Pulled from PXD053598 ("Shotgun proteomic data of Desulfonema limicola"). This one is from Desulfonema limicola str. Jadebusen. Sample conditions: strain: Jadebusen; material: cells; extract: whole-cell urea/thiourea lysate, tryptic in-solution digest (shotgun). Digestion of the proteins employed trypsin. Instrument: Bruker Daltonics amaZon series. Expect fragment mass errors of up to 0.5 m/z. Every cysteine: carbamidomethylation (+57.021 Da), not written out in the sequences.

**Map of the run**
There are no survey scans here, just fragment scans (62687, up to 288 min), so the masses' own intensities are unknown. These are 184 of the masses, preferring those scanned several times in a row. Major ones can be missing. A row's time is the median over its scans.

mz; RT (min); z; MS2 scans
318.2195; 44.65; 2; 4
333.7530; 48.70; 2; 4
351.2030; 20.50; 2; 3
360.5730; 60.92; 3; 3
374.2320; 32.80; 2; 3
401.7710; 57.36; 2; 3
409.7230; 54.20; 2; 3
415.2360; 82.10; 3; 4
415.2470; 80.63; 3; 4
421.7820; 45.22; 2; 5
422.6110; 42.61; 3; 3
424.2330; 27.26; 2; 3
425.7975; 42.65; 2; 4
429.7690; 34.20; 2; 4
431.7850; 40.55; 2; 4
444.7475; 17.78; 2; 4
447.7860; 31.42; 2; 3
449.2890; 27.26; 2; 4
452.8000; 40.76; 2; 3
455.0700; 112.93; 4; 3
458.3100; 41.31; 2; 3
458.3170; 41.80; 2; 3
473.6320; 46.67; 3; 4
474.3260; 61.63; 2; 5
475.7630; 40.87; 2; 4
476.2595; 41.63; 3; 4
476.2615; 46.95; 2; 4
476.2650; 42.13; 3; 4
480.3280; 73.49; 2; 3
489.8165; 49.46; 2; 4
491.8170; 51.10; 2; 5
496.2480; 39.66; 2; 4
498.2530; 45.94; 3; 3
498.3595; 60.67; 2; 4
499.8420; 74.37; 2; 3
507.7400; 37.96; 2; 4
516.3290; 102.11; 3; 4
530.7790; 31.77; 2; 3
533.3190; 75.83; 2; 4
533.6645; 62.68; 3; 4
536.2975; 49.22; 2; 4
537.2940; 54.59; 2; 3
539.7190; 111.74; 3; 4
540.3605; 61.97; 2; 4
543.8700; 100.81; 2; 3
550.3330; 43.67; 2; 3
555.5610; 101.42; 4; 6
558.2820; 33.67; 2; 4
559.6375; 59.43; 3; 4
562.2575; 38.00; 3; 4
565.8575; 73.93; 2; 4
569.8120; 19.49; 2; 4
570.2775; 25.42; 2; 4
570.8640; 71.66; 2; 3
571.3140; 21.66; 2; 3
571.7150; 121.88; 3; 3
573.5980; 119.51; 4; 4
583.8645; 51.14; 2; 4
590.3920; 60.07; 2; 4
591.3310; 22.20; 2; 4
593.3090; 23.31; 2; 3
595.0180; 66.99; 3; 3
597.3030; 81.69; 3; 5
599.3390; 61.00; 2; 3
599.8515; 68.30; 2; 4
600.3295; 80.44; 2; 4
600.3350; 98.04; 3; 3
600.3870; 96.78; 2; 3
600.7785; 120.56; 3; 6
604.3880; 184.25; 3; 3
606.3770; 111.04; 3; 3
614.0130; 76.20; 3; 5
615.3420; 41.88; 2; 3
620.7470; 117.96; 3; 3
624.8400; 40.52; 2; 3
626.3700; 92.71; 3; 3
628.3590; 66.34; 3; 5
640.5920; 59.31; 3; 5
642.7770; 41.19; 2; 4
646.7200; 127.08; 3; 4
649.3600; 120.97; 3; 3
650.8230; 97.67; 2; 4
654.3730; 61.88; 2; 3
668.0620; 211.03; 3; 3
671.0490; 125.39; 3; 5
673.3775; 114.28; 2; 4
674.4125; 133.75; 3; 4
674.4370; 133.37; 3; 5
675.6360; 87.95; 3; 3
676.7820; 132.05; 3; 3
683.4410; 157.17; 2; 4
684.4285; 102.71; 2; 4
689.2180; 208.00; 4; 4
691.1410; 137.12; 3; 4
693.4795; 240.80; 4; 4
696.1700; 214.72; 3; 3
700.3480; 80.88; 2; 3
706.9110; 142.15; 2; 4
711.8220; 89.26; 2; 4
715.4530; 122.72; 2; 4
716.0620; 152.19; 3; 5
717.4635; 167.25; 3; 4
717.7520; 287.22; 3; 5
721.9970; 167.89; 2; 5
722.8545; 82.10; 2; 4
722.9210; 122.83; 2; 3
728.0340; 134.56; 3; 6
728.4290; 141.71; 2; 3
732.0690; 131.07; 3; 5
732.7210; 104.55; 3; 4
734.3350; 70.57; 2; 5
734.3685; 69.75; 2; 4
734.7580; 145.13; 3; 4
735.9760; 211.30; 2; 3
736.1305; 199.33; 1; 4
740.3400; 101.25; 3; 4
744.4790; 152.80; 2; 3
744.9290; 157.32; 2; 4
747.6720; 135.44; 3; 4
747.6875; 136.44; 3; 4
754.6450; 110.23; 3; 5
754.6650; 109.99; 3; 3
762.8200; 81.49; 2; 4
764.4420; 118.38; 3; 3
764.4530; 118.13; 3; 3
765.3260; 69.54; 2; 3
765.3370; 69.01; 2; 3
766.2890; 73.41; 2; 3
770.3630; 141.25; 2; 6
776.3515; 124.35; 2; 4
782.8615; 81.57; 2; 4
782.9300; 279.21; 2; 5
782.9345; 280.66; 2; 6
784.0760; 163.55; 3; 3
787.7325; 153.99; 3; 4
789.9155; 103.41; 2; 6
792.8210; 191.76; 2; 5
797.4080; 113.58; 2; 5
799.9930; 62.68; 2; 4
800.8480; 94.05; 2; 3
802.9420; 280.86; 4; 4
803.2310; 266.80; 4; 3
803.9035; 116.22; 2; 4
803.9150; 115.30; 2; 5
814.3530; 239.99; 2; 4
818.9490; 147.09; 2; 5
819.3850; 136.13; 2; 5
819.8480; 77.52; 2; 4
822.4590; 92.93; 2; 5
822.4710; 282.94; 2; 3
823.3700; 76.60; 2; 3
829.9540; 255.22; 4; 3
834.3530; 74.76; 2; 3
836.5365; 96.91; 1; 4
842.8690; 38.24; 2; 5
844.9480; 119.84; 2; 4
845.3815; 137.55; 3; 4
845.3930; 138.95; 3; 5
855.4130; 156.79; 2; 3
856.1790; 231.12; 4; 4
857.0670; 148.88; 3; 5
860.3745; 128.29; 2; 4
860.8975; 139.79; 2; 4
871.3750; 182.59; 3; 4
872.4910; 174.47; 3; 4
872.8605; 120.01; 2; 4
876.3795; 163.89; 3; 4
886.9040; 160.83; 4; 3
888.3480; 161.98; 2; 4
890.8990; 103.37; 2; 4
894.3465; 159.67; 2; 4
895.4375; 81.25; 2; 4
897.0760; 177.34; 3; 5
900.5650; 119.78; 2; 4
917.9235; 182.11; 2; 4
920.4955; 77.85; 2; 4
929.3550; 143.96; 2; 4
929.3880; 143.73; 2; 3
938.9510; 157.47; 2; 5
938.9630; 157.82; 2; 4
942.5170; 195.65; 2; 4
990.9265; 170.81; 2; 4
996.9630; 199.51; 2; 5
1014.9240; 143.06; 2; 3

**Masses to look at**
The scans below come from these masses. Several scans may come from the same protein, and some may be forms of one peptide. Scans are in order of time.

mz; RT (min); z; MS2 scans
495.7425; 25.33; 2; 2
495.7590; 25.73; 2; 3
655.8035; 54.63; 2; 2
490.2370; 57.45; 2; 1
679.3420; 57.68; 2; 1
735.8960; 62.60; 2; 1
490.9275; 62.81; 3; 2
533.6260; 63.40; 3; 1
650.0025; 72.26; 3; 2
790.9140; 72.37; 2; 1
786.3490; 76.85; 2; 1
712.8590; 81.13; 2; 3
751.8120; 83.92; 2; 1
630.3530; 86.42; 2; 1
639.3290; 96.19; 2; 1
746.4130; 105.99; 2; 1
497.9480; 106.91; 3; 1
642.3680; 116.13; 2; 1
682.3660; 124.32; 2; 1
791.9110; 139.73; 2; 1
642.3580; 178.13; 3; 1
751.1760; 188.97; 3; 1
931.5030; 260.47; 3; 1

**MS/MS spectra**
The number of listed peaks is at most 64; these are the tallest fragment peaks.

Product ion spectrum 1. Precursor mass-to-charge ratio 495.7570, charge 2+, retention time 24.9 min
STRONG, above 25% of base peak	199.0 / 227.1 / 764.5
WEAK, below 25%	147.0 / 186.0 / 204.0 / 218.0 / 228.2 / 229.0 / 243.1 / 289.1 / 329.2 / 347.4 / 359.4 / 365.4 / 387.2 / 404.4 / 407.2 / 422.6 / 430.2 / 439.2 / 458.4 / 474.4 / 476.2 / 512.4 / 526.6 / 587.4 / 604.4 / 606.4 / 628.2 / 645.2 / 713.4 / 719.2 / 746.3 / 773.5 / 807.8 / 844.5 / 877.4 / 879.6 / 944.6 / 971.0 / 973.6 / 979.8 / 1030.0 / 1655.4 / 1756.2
Peaks accounted for: y1 147.0, a2 199.0, y2 218.0, b2 227.1, y3 347.4, a3 359.4, b3 387.2, y7 2+ 439.2, y4-H2O 458.4, y4 476.2, y5-NH3 587.4, y5 604.4, y6-H2O 746.3, y6 764.5, b6 773.5, b7 844.5, y7 877.4
Shortlist:
  ILCQEEAK	high, 99%
Source protein: Ferritin-like domain-containing protein (dnl_45100, A0A975BBA7)

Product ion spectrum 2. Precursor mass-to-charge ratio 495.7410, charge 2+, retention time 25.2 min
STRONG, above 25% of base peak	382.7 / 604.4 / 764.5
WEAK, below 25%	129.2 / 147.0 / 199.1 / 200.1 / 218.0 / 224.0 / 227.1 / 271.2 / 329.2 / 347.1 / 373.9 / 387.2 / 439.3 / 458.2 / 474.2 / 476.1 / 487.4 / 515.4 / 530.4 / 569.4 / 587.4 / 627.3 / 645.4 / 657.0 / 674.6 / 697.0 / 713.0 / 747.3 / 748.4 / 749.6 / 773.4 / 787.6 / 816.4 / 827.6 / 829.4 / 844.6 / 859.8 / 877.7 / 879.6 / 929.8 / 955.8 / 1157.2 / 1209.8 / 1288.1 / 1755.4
Same precursor as scan 1 and at about the same time. Recurring here: scan 1's y1, y2, y3, y4, y5, y6, y7 and y7 2+.
Peaks accounted for: y1 147.0, a2 199.1, y2 218.0, b2 227.1, y3-H2O 329.2, y3 347.1, y6-H2O 2+ 373.9, y6 2+ 382.7, b3 387.2, y7 2+ 439.3, y4-H2O 458.2, y4 476.1, b4 515.4, y5 604.4, b5-NH3 627.3, y6-NH3 747.3, y6-NH3 isotope 748.4, y6 764.5, b6 773.4, b7-NH3 827.6, b7 844.6, y7 877.7
Shortlist:
  ILCQEEAK	high, 99%
Source protein: Ferritin-like domain-containing protein (dnl_45100, A0A975BBA7)

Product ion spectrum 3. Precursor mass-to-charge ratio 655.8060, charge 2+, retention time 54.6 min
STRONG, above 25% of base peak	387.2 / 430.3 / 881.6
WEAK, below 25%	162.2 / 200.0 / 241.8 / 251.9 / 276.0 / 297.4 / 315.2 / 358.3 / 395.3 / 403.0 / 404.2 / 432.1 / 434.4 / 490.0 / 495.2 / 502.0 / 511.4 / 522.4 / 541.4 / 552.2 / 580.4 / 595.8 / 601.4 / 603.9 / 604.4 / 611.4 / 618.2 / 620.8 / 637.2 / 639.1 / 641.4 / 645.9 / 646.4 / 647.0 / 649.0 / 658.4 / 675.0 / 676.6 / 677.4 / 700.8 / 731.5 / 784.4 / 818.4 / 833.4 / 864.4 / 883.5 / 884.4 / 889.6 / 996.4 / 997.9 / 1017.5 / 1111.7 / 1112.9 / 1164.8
Peaks accounted for: b3-H2O 297.4, b3 315.2, b4 430.3, y5 580.4, precursor-H2O 2+ 647.0, b7 731.5, y7 784.4, b8 818.4, y8 881.6, b9 889.6, b10 1017.5, y10 1111.7
Shortlist:
  AKDDPGFSAQFK	high, 99%
Source protein: Ion-translocating oxidoreductase complex subunit G (rnfG2, A0A975B7E0)

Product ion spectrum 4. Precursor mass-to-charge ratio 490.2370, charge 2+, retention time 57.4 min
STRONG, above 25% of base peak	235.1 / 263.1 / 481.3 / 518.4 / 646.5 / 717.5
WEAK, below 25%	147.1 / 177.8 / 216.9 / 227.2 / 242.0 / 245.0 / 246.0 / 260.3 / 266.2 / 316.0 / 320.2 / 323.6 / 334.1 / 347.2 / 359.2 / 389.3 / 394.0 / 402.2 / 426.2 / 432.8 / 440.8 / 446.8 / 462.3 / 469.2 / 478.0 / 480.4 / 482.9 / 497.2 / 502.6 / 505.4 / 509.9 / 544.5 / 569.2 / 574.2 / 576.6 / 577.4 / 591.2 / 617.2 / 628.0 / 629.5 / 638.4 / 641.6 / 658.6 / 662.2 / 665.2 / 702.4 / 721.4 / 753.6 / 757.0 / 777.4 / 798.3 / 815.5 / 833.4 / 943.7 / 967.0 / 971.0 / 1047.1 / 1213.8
Peaks accounted for: y1 147.1, a2 235.1, b2-H2O 245.0, y2 260.3, b2 263.1, b3-H2O 316.0, b3 334.1, y3 389.3, y7 2+ 432.8, b4 462.3, precursor-H2O 2+ 481.3, y4 518.4, b5-NH3 574.2, b5 591.2, y5-NH3 629.5, y5 646.5, b6-H2O 702.4, y6 717.5, b7-H2O 815.5, b7 833.4
Shortlist:
  DFAQEELK	high, 99%
Source protein: Ferritin-like domain-containing protein (dnl_45100, A0A975BBA7)

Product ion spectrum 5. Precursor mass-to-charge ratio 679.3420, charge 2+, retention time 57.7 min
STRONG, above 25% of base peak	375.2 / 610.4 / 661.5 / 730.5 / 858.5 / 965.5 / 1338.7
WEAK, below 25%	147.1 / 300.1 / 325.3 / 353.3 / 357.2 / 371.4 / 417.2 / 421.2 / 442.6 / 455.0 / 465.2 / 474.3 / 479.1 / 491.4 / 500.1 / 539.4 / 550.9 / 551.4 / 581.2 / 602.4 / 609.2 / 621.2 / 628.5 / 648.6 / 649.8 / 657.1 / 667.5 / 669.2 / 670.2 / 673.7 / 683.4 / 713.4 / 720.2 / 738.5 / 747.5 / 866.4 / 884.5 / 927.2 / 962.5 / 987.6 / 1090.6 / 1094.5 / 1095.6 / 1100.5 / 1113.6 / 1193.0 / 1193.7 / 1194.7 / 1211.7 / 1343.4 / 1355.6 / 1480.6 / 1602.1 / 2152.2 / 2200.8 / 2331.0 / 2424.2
Peaks accounted for: y1 147.1, b3-H2O 353.3, b3 371.4, y3 375.2, y4 474.3, b5-H2O 539.4, y11 2+ 550.9, y5 602.4, b6-H2O 610.4, b6 628.5, b7-H2O 667.5, y7-NH3 713.4, y7 730.5, b8-H2O 738.5, y9 858.5, b9-H2O 866.4, b9 884.5, b10-H2O 965.5, y10 987.6, b11-H2O 1094.5, y11 1100.5, b12-H2O 1193.7, b12 1211.7
Shortlist:
  EQLEGAGAQVEVK	high, 99%
Source protein: Large ribosomal subunit protein bL12 (rplL, A0A975B4V0)

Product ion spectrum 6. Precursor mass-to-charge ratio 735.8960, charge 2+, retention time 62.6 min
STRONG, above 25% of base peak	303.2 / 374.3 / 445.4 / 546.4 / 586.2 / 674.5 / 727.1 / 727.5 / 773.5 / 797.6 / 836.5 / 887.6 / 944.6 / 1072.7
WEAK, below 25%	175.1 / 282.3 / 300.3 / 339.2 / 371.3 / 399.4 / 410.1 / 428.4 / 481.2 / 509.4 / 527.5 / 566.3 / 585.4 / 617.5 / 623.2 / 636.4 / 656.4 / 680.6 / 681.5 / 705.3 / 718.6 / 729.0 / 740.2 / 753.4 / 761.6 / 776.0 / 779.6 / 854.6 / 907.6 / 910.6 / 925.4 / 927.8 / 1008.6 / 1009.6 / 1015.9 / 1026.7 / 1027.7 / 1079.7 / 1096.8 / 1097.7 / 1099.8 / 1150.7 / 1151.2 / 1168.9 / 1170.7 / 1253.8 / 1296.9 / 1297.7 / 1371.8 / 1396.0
Peaks accounted for: b3-H2O 282.3, b3 300.3, y2 303.2, a4 371.3, y3 374.3, b4 399.4, y4 445.4, b6-H2O 509.4, b6 527.5, y5 546.4, b7-H2O 566.3, y6 617.5, y7-H2O 656.4, y7 674.5, b8-H2O 680.6, b8-NH3 681.5, precursor-H2O 2+ 727.1, y8 773.5, b9-H2O 779.6, b9 797.6, b10-H2O 836.5, b10 854.6, y9 887.6, b11-H2O 907.6, y10 944.6, b12-H2O 1008.6, b12-NH3 1009.6, b12 1026.7, b12 isotope 1027.7, y12 1072.7, b13-H2O 1079.7, b13 1097.7, b14-H2O 1150.7, b14 1168.9, y14-NH3 1253.8, b15 1296.9, b15 isotope 1297.7, y15 1371.8
Shortlist:
  VTVVGAGNVGATAAQR	high, 99%
Source protein: Malate dehydrogenase (mdh, A0A975B9P4)

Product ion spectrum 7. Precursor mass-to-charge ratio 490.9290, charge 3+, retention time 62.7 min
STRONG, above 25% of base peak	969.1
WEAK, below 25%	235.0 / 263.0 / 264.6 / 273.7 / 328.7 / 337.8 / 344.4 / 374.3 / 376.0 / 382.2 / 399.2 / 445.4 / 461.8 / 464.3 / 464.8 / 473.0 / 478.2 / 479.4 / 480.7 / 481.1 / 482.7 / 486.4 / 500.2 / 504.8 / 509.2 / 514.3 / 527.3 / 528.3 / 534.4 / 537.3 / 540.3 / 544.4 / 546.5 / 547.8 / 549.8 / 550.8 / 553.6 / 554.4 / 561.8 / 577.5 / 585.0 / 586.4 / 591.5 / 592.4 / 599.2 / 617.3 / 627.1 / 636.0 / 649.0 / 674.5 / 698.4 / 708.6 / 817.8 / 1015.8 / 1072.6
The same neutral mass as scan 6, at another charge and at about the same time. The peaks in common include scan 6's b6, y3, y4, y5 and y12.
Peaks accounted for: y7 2+ 337.8, y3 374.3, b4 or b9 2+ 399.2, y4 445.4, y10 2+ 473.0, b12-H2O 2+ 504.8, b6 527.3, b13-H2O 2+ 540.3, y5 546.5, b14 2+ 585.0, y13 2+ 586.4, y14 2+ 636.0, b15 2+ 649.0, b8 698.4, y12 1072.6
Shortlist:
  VTVVGAGNVGATAAQR	high, 99%
Source protein: Malate dehydrogenase (mdh, A0A975B9P4)

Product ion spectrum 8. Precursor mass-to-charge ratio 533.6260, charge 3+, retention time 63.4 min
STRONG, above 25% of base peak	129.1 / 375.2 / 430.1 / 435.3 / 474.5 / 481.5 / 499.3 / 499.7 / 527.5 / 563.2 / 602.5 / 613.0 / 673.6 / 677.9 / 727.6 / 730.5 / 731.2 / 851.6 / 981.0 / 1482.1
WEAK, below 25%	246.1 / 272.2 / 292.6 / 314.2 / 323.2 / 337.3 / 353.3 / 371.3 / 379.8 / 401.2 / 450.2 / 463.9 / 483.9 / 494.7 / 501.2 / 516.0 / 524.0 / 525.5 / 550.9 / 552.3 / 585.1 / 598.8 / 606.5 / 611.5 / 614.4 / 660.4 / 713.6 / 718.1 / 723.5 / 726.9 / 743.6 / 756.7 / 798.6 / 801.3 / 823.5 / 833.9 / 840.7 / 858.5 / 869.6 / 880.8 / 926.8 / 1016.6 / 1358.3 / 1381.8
Against scan 5, this peptide measures about 241.19 Da heavier. Shared peaks include that scan's y3, y4, y5, y7, y9 and y11 2+. Moved by the same mass: scan 5's b6 to 869.6 (b8 here).
Peaks accounted for: y1-H2O 129.1, y2 246.1, y6 2+ 337.3, b3-H2O 353.3, b3 371.3, y3 375.2, y8 2+ 401.2, y9 2+ 430.1, b8 2+ 435.3, b9 2+ 463.9, y4 474.5, b4-H2O 481.5, y10 2+ 494.7, b10 2+ 499.7, y11 2+ 550.9, b11 2+ 563.2, y5 602.5, b12 2+ 613.0, y12 2+ 614.4, y6 673.6, a6 or y7-NH3 713.6, b14-H2O 2+ 718.1, b6-H2O 723.5, b14 2+ 726.9, y7 730.5, y14 2+ 743.6, b7 798.6, b8-H2O 851.6, y9 858.5, b8 869.6
Shortlist:
  IKEQLEGAGAQVEVK	high, 99%
Source protein: Large ribosomal subunit protein bL12 (rplL, A0A975B4V0)

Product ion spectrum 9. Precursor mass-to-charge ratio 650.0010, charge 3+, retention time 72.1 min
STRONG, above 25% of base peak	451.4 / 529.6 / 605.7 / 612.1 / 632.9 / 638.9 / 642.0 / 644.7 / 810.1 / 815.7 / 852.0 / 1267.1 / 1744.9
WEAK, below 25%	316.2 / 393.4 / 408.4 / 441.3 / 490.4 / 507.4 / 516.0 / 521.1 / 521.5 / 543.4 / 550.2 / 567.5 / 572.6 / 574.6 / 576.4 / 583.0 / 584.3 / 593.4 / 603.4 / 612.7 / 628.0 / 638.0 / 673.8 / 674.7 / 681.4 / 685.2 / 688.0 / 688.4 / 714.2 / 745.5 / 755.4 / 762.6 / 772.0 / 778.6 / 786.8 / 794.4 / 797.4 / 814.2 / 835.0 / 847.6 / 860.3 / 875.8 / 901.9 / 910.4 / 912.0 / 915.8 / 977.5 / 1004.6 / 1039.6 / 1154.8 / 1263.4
Peaks accounted for: y3 393.4, b7 2+ 408.4, b4-H2O 441.3, b9 2+ 529.6, y9 2+ 567.5, y15 3+ 612.1, b6-NH3 685.2, y11 2+ 688.0, b12 2+ 714.2, y12 2+ or y6-NH3 745.5, y6 762.6, b13 2+ 778.6, b7-H2O 797.4, b7 815.7, b14 2+ 852.0, y14 2+ 860.3, b15 2+ 901.9, y8 1004.6
Shortlist:
  DNTKDKIENQQLQFVK	high, 98%
Source protein: Ion-translocating oxidoreductase complex subunit G (rnfG2, A0A975B7E0)

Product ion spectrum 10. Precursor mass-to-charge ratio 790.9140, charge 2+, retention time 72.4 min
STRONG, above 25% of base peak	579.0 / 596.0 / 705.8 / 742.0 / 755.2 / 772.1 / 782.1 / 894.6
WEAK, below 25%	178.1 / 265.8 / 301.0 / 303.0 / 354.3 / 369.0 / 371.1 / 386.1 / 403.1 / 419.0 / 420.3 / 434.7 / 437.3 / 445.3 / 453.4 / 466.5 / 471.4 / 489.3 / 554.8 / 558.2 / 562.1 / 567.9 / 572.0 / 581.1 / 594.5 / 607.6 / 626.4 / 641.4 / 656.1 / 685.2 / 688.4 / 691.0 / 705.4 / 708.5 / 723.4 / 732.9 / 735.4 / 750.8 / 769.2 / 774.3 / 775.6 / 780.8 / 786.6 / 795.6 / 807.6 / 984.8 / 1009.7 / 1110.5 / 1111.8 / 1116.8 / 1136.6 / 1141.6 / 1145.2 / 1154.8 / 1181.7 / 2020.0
Peaks accounted for: b6-H2O 453.4, y3 466.5, b6 471.4, y13 2+ 705.8, y5 708.5, y14 2+ 755.2, precursor-H2O 2+ 782.1, b9 786.6, y6 795.6, y7 894.6, y8 1009.7, y10 1181.7
Shortlist:
  AVTGAATDVSEIYKR	high, 99%
Source protein: Ion-translocating oxidoreductase complex subunit G (rnfG2, A0A975B7E0)

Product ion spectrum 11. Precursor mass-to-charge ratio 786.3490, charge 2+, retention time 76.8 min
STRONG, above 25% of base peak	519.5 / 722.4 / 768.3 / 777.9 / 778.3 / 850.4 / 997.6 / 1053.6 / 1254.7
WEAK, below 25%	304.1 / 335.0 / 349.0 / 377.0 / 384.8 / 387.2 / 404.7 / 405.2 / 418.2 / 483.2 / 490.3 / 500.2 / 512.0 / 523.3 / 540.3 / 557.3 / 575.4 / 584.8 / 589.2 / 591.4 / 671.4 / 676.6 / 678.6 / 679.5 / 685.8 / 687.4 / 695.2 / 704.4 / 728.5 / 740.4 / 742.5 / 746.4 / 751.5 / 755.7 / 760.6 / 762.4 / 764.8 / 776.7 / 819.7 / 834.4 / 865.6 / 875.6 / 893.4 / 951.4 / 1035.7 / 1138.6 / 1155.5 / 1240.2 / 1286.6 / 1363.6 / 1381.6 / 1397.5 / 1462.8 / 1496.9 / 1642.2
Peaks accounted for: b4-H2O 387.2, b4 405.2, y3 418.2, a5 490.3, b5-H2O 500.2, y4 519.5, b6-H2O 557.3, b6 575.4, y12-H2O 2+ 676.6, y5 679.5, b7-H2O 704.4, b7 722.4, b8-NH3 762.4, y7 850.4, a9 865.6, b9-H2O 875.6, b9 893.4, y8 997.6, b10-H2O 1035.7, b10 1053.6, y11 1254.7
Shortlist:
  AMDSLGFGNCTNER	high, 99%
Source protein: Succinate dehydrogenase and fumarate reductase iron-sulfur protein (sdhB, A0A975B7D5)

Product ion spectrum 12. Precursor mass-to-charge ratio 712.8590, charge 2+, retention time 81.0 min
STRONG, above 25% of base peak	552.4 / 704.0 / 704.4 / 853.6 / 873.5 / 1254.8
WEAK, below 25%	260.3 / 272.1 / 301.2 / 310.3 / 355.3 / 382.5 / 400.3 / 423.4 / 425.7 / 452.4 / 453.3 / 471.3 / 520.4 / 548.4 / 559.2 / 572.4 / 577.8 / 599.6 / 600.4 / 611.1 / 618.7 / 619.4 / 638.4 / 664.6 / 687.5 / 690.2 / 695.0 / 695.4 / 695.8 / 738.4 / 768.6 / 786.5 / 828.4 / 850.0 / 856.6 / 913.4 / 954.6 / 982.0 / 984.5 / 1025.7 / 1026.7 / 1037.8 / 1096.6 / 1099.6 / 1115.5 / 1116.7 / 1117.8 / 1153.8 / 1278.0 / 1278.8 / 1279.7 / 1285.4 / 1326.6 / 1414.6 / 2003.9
Relative to scan 10, this peptide measures about 156.11 Da lighter. Shared peaks include that scan's b6 and b9. Moved by the same mass: scan 10's y3 to 310.3 (y2 here), y5 to 552.4 (y4 here), y7 to 738.4 (y6 here), y8 to 853.6 (y7 here), y10 to 1025.7 (y9 here).
Peaks accounted for: b3 272.1, a4 301.2, y2 310.3, b5-H2O 382.5, b5 400.3, y3 423.4, b6-H2O 453.3, b6 471.3, y4 552.4, b7 572.4, b8 687.5, precursor-H2O 2+ 704.0, y6 738.4, b9-H2O 768.6, b9 786.5, y7 853.6, b10 873.5, y8 954.6, b11-H2O 984.5, y9 1025.7, y9 isotope 1026.7, y10 1096.6, b12 1115.5, y11 1153.8, y12 1254.8
Shortlist:
  AVTGAATDVSEIYK	high, 99%
Source protein: Ion-translocating oxidoreductase complex subunit G (rnfG2, A0A975B7E0)

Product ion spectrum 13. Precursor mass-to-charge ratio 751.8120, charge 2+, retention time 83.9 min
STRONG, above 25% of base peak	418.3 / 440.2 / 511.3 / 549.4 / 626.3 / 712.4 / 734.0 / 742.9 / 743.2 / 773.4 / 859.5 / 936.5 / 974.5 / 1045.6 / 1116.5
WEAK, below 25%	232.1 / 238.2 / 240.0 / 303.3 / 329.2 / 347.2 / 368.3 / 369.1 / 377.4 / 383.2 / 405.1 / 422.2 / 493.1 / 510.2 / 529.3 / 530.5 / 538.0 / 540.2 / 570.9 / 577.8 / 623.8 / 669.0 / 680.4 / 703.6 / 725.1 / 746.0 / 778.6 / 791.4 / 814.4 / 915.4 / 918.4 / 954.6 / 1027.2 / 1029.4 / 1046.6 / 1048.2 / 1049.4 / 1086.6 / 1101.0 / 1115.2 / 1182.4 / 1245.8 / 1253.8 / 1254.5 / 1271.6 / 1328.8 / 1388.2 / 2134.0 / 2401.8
Peaks accounted for: y3 303.3, b3-H2O 369.1, y4 418.3, b4-H2O 440.2, b5-H2O 511.3, b5 529.3, y5 549.4, y11 2+ 623.8, y6 712.4, precursor-H2O 2+ 743.2, b7-H2O 773.4, b7 791.4, y7 859.5, b8-H2O 936.5, b8 954.6, y8 974.5, y9 1045.6, y9 isotope 1046.6, y10 1116.5, b10-H2O 1182.4, y11 1245.8, b11-NH3 1254.5, b11 1271.6, b12 1328.8
Shortlist:
  EQEAADFYMDAGR	high, 99%
Source protein: Ferritin-like domain-containing protein (dnl_45100, A0A975BBA7)

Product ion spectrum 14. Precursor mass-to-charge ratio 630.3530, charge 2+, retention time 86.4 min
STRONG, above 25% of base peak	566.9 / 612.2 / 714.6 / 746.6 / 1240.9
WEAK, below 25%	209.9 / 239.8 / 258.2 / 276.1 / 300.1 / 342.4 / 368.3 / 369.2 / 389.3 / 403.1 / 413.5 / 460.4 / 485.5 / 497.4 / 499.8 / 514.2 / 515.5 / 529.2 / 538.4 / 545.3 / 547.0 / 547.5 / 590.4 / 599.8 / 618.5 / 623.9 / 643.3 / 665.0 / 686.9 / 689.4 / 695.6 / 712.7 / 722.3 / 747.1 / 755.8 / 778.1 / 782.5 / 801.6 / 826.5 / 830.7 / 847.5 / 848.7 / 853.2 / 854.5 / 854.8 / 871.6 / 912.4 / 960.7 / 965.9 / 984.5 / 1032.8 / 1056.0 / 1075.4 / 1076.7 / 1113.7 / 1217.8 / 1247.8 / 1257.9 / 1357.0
Peaks accounted for: y2-H2O 258.2, y2 276.1, b3 300.1, y3 389.3, b4 413.5, y4 460.4, b5 514.2, y10 2+ 538.4, y5 547.5, y6 618.5, y7 746.6, b8-H2O 782.5, y8 847.5, y8 isotope 848.7, b9-NH3 854.5, b9 871.6, y9 960.7, b10 984.5, y10 1075.4, b11 1113.7
Shortlist:
  ALDLTQASAIEK	high, 99%
Source protein: Malate dehydrogenase (mdh, A0A975B9P4)

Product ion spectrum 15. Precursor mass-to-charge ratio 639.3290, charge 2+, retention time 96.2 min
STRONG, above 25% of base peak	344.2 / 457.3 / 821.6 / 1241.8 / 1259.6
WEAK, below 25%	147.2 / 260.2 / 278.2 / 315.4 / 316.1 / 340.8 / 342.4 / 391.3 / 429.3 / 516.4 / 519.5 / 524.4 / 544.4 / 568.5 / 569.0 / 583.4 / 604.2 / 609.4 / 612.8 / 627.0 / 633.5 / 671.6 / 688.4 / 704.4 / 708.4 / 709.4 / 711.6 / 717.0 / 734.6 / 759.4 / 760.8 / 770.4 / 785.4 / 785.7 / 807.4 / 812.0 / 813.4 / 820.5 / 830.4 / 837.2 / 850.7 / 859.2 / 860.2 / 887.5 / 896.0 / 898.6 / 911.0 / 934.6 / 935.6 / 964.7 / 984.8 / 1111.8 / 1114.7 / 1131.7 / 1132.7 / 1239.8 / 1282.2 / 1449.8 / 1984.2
Peaks accounted for: y1 147.2, y2-H2O 260.2, y2 278.2, a3 316.1, b3 344.2, y3 391.3, a4 429.3, b4 457.3, y5 519.5, y10 2+ 524.4, b5 544.4, y6 633.5, y7 734.6, b7 759.4, b8-NH3 813.4, y8 821.6, b8 830.4, b9 887.5, y9 934.6, y9 isotope 935.6, b11-NH3 1114.7, b11 1131.7
Shortlist:
  DDLISTNAGIMK	high, 99%
Source protein: Malate dehydrogenase (mdh, A0A975B9P4)

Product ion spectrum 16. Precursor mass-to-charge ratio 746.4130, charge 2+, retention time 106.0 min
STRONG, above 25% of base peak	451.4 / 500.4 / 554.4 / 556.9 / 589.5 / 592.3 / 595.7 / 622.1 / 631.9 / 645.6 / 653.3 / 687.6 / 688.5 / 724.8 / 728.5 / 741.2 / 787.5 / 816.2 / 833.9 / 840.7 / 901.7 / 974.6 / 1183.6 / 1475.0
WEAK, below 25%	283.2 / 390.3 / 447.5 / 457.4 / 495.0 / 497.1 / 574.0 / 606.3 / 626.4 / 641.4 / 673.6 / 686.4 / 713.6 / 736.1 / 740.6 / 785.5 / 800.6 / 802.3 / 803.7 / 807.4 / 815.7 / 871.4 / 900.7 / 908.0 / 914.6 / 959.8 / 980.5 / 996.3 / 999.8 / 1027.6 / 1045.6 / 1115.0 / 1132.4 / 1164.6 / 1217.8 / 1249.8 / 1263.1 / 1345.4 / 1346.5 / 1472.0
Peaks accounted for: y3 390.3, y4 447.5, y10 2+ 500.4, y6 589.5, b5 592.3, b13 2+ or b6-H2O 673.6, y7 688.5, y9 900.7, b9 974.6, y10 999.8, b10-H2O 1027.6, b10 1045.6, b12 1217.8
Shortlist:
  TEFDVVLVAAGDKK	high, 98%
Source protein: Large ribosomal subunit protein bL12 (rplL, A0A975B4V0)

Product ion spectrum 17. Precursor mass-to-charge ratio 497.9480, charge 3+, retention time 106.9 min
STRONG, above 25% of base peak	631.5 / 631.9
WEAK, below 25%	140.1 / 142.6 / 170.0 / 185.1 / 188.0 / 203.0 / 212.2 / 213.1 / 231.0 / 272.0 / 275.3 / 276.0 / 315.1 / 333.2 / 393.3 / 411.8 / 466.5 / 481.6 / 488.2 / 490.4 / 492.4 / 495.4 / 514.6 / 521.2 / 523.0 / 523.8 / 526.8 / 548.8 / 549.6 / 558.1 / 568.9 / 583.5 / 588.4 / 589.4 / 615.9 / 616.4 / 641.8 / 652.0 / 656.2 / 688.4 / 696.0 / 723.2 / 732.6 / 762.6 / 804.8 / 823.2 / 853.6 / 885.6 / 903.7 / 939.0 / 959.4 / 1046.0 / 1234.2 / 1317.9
Peaks accounted for: a2 203.0, b2 231.0, y2 275.3, b9 2+ 488.2, y11 2+ 558.1, y6 589.4, y12 2+ 631.5, y7 688.4, y13 2+ 696.0
Shortlist:
  TEFDVVLVAAGDKK	high, 98%
Source protein: Large ribosomal subunit protein bL12 (rplL, A0A975B4V0)

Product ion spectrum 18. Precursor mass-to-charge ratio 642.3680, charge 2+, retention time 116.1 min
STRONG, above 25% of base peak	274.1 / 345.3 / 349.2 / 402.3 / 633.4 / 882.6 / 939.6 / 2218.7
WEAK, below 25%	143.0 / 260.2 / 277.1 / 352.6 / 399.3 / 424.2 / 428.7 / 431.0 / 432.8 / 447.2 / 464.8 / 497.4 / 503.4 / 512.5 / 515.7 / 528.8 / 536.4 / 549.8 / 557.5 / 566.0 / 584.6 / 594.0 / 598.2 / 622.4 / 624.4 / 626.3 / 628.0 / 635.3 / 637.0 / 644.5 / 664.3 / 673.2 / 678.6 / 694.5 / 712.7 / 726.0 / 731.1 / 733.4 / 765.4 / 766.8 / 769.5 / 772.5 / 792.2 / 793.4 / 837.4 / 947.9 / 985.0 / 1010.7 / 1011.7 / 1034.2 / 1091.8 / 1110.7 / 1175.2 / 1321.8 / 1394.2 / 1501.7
Peaks accounted for: y3 345.3, b4 399.3, y4 402.3, y5-H2O 497.4, b5 512.5, y10 2+ 557.5, b6-H2O 622.4, precursor-H2O 2+ 633.4, y6 644.5, b7 769.5, y7 772.5, b8 882.6, b9 939.6, b10 1010.7, b10 isotope 1011.7, b11-H2O 1091.8
Shortlist:
  GIEVIQEIGAVR	high, 99%
Source protein: Peptidyl-prolyl cis-trans isomerase (dnl_45800, A0A975BBA3)

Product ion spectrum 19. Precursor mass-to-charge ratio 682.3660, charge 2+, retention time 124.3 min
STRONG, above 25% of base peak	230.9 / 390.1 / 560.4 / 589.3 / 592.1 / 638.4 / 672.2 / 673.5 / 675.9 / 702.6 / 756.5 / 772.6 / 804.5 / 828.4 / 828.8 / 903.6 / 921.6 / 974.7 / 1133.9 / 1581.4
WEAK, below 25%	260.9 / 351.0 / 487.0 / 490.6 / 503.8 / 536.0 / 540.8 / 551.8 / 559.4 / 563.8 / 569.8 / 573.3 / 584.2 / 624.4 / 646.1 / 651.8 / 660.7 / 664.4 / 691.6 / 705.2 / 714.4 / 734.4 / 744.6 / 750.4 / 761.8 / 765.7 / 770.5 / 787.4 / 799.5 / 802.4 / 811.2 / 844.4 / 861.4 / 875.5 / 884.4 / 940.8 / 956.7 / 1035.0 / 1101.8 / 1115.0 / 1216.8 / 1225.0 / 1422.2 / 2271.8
Against scan 16, the neutral mass is about 128.09 Da lighter. Shared peaks include scan 16's b5 and b9. Moved by the same mass: that scan's y7 to 560.4 (y6 here), y9 to 772.6 (y8 here).
Peaks accounted for: y4 390.1, y6 560.4, b5 592.1, b6 691.6, y8 772.6, b7 804.5, a8 875.5, b8 903.6, b9-H2O 956.7, b9 974.7, y11 1133.9
Shortlist:
  TEFDVVLVAAGDK	high, 99%
Source protein: Large ribosomal subunit protein bL12 (rplL, A0A975B4V0)

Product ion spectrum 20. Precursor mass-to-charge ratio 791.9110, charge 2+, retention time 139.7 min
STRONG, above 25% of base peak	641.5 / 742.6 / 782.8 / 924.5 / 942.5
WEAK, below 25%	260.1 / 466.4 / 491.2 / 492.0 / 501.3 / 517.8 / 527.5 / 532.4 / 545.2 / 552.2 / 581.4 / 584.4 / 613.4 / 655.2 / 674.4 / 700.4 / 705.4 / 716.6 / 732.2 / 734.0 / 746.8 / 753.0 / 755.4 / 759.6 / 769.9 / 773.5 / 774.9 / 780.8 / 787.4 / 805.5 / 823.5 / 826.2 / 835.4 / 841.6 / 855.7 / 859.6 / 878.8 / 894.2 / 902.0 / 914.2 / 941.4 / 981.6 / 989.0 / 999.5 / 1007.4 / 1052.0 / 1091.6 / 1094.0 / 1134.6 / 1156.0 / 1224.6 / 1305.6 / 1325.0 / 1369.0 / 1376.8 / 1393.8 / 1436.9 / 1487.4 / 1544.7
Peaks accounted for: b5 581.4, y5 584.4, y6 641.5, a6 700.4, y7 742.6, precursor-H2O 2+ 782.8, b7-H2O 823.5, b7 841.6, y8 855.7, b8-H2O 924.5, b8 942.5, b9-H2O 981.6, b9 999.5, b11 1224.6, b12-H2O 1305.6, b13 1436.9
Shortlist:
  NTSFMFITGPQVIK	high, 99%
Source protein: Propionyl-CoA carboxylase beta chain (pccB, A0A975B5Z8)

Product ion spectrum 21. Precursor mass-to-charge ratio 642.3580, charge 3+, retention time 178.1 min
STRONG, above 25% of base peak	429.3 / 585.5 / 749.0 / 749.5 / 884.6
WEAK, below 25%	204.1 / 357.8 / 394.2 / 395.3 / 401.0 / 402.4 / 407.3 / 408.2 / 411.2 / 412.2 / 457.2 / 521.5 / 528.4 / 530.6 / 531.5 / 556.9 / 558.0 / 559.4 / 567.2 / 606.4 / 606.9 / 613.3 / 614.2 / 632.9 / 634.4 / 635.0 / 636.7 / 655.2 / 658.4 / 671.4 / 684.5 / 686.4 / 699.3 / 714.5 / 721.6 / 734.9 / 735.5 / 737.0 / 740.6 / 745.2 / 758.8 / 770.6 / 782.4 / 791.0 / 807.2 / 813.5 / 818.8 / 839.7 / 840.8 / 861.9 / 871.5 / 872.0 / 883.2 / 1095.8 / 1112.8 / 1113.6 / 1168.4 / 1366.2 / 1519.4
Peaks accounted for: y2 204.1, y7 2+ 357.8, y8 2+ 407.3, y4-NH3 412.2, y4 429.3, y10 2+ 521.5, y5 528.4, b10 2+ 556.9, b5 559.4, y6 585.5, b11 2+ 606.4, y12 2+ 634.4, precursor-H2O 3+ 636.7, b6 658.4, b13 2+ 699.3, y7 714.5, b14 2+ 749.0, y15 2+ 791.0, y8 813.5, b8 884.6, b10 1112.8, b10 isotope 1113.6
Shortlist:
  ALCDVVLIDIVEGVPQGK	high, 99%
Source protein: Malate dehydrogenase (mdh, A0A975B9P4)

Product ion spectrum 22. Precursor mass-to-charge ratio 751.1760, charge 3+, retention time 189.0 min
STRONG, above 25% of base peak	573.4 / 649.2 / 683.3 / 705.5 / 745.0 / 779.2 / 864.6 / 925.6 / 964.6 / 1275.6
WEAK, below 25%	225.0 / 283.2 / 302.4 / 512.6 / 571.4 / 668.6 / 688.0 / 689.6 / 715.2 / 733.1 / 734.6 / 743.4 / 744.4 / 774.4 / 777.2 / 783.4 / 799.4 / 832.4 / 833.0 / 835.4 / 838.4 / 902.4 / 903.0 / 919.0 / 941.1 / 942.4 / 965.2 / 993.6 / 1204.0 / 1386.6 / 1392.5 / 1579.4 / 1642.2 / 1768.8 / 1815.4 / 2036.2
Peaks accounted for: no assignments
Shortlist: no peptide assigned

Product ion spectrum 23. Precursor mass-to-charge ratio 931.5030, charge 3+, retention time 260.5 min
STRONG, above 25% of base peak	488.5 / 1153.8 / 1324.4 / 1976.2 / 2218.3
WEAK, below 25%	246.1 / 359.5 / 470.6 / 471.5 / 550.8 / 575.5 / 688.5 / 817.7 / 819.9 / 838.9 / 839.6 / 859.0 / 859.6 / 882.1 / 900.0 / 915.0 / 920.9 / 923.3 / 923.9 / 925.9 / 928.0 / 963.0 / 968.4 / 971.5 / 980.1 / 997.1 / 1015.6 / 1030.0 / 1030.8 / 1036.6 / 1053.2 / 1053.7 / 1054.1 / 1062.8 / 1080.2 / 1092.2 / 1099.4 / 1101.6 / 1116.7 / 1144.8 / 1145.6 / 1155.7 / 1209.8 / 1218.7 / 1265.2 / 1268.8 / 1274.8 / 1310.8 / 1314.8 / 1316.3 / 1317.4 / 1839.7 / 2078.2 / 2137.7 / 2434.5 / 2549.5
Peaks accounted for: y3 359.5, y4-H2O 470.6, y4-NH3 471.5, y4 488.5, b10 2+ 550.8, y5 575.5, y6 688.5, y7 817.7, b17-H2O 2+ 923.3, b17-NH3 2+ 923.9, precursor-H2O 3+ 925.9, y17 2+ 968.4, y9 1030.0, b19 2+ 1053.2, y10 1116.7, b23-H2O 2+ 1265.2, b24-H2O 2+ 1314.8, b18 1976.2, b20 2218.3, b22 2434.5
Shortlist:
  ADITKDDVIEFIANMSVLELSELVK	fairly high, 90%
Source protein: Large ribosomal subunit protein bL12 (rplL, A0A975B4V0)

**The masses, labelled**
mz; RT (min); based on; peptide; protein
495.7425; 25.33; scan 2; ILCQEEAK; Ferritin-like domain-containing protein (A0A975BBA7)
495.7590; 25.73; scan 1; ILCQEEAK; Ferritin-like domain-containing protein (A0A975BBA7)
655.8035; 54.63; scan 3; AKDDPGFSAQFK; rnfG2
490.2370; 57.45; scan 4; DFAQEELK; Ferritin-like domain-containing protein (A0A975BBA7)
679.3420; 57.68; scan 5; EQLEGAGAQVEVK; rplL
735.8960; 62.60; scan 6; VTVVGAGNVGATAAQR; mdh
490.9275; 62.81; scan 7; VTVVGAGNVGATAAQR; mdh
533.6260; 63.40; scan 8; IKEQLEGAGAQVEVK; rplL
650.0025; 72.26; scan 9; DNTKDKIENQQLQFVK; rnfG2
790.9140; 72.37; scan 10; AVTGAATDVSEIYKR; rnfG2
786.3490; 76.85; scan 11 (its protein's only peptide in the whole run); AMDSLGFGNCTNER; sdhB (rests on one peptide)
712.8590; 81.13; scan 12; AVTGAATDVSEIYK; rnfG2
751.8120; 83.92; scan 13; EQEAADFYMDAGR; Ferritin-like domain-containing protein (A0A975BBA7)
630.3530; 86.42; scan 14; ALDLTQASAIEK; mdh
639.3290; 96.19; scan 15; DDLISTNAGIMK; mdh
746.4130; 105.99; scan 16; TEFDVVLVAAGDKK; rplL
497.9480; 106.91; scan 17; TEFDVVLVAAGDKK; rplL
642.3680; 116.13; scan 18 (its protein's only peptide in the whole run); GIEVIQEIGAVR; Peptidyl-prolyl cis-trans isomerase (A0A975BBA3) (rests on one peptide)
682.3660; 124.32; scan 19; TEFDVVLVAAGDK; rplL
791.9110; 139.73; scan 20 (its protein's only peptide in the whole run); NTSFMFITGPQVIK; pccB (rests on one peptide)
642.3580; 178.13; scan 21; ALCDVVLIDIVEGVPQGK; mdh
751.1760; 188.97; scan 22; unknown; -
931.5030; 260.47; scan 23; ADITKDDVIEFIANMSVLELSELVK; rplL

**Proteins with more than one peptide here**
- Scans 1, 2, 4 and 13: 3 peptides of Ferritin-like domain-containing protein (dnl_45100, A0A975BBA7). These scans cover residues 17-29, 42-49 and 130-137 of its 155 residues.
- Scans 3, 9, 10 and 12: 4 peptides of Ion-translocating oxidoreductase complex subunit G (rnfG2, A0A975B7E0). These scans cover residues 27-42, 129-140 and 169-183 of its 197 residues.
- Scans 5, 8, 16, 17, 19 and 23: 5 peptides of Large ribosomal subunit protein bL12 (rplL, A0A975B4V0). These scans cover residues 2-26, 57-70 and 111-125 of its 125 residues.
- Scans 6, 7, 14, 15 and 21: 4 peptides of Malate dehydrogenase (mdh, A0A975B9P4). These scans cover residues 5-20, 25-54 and 89-100 of its 310 residues.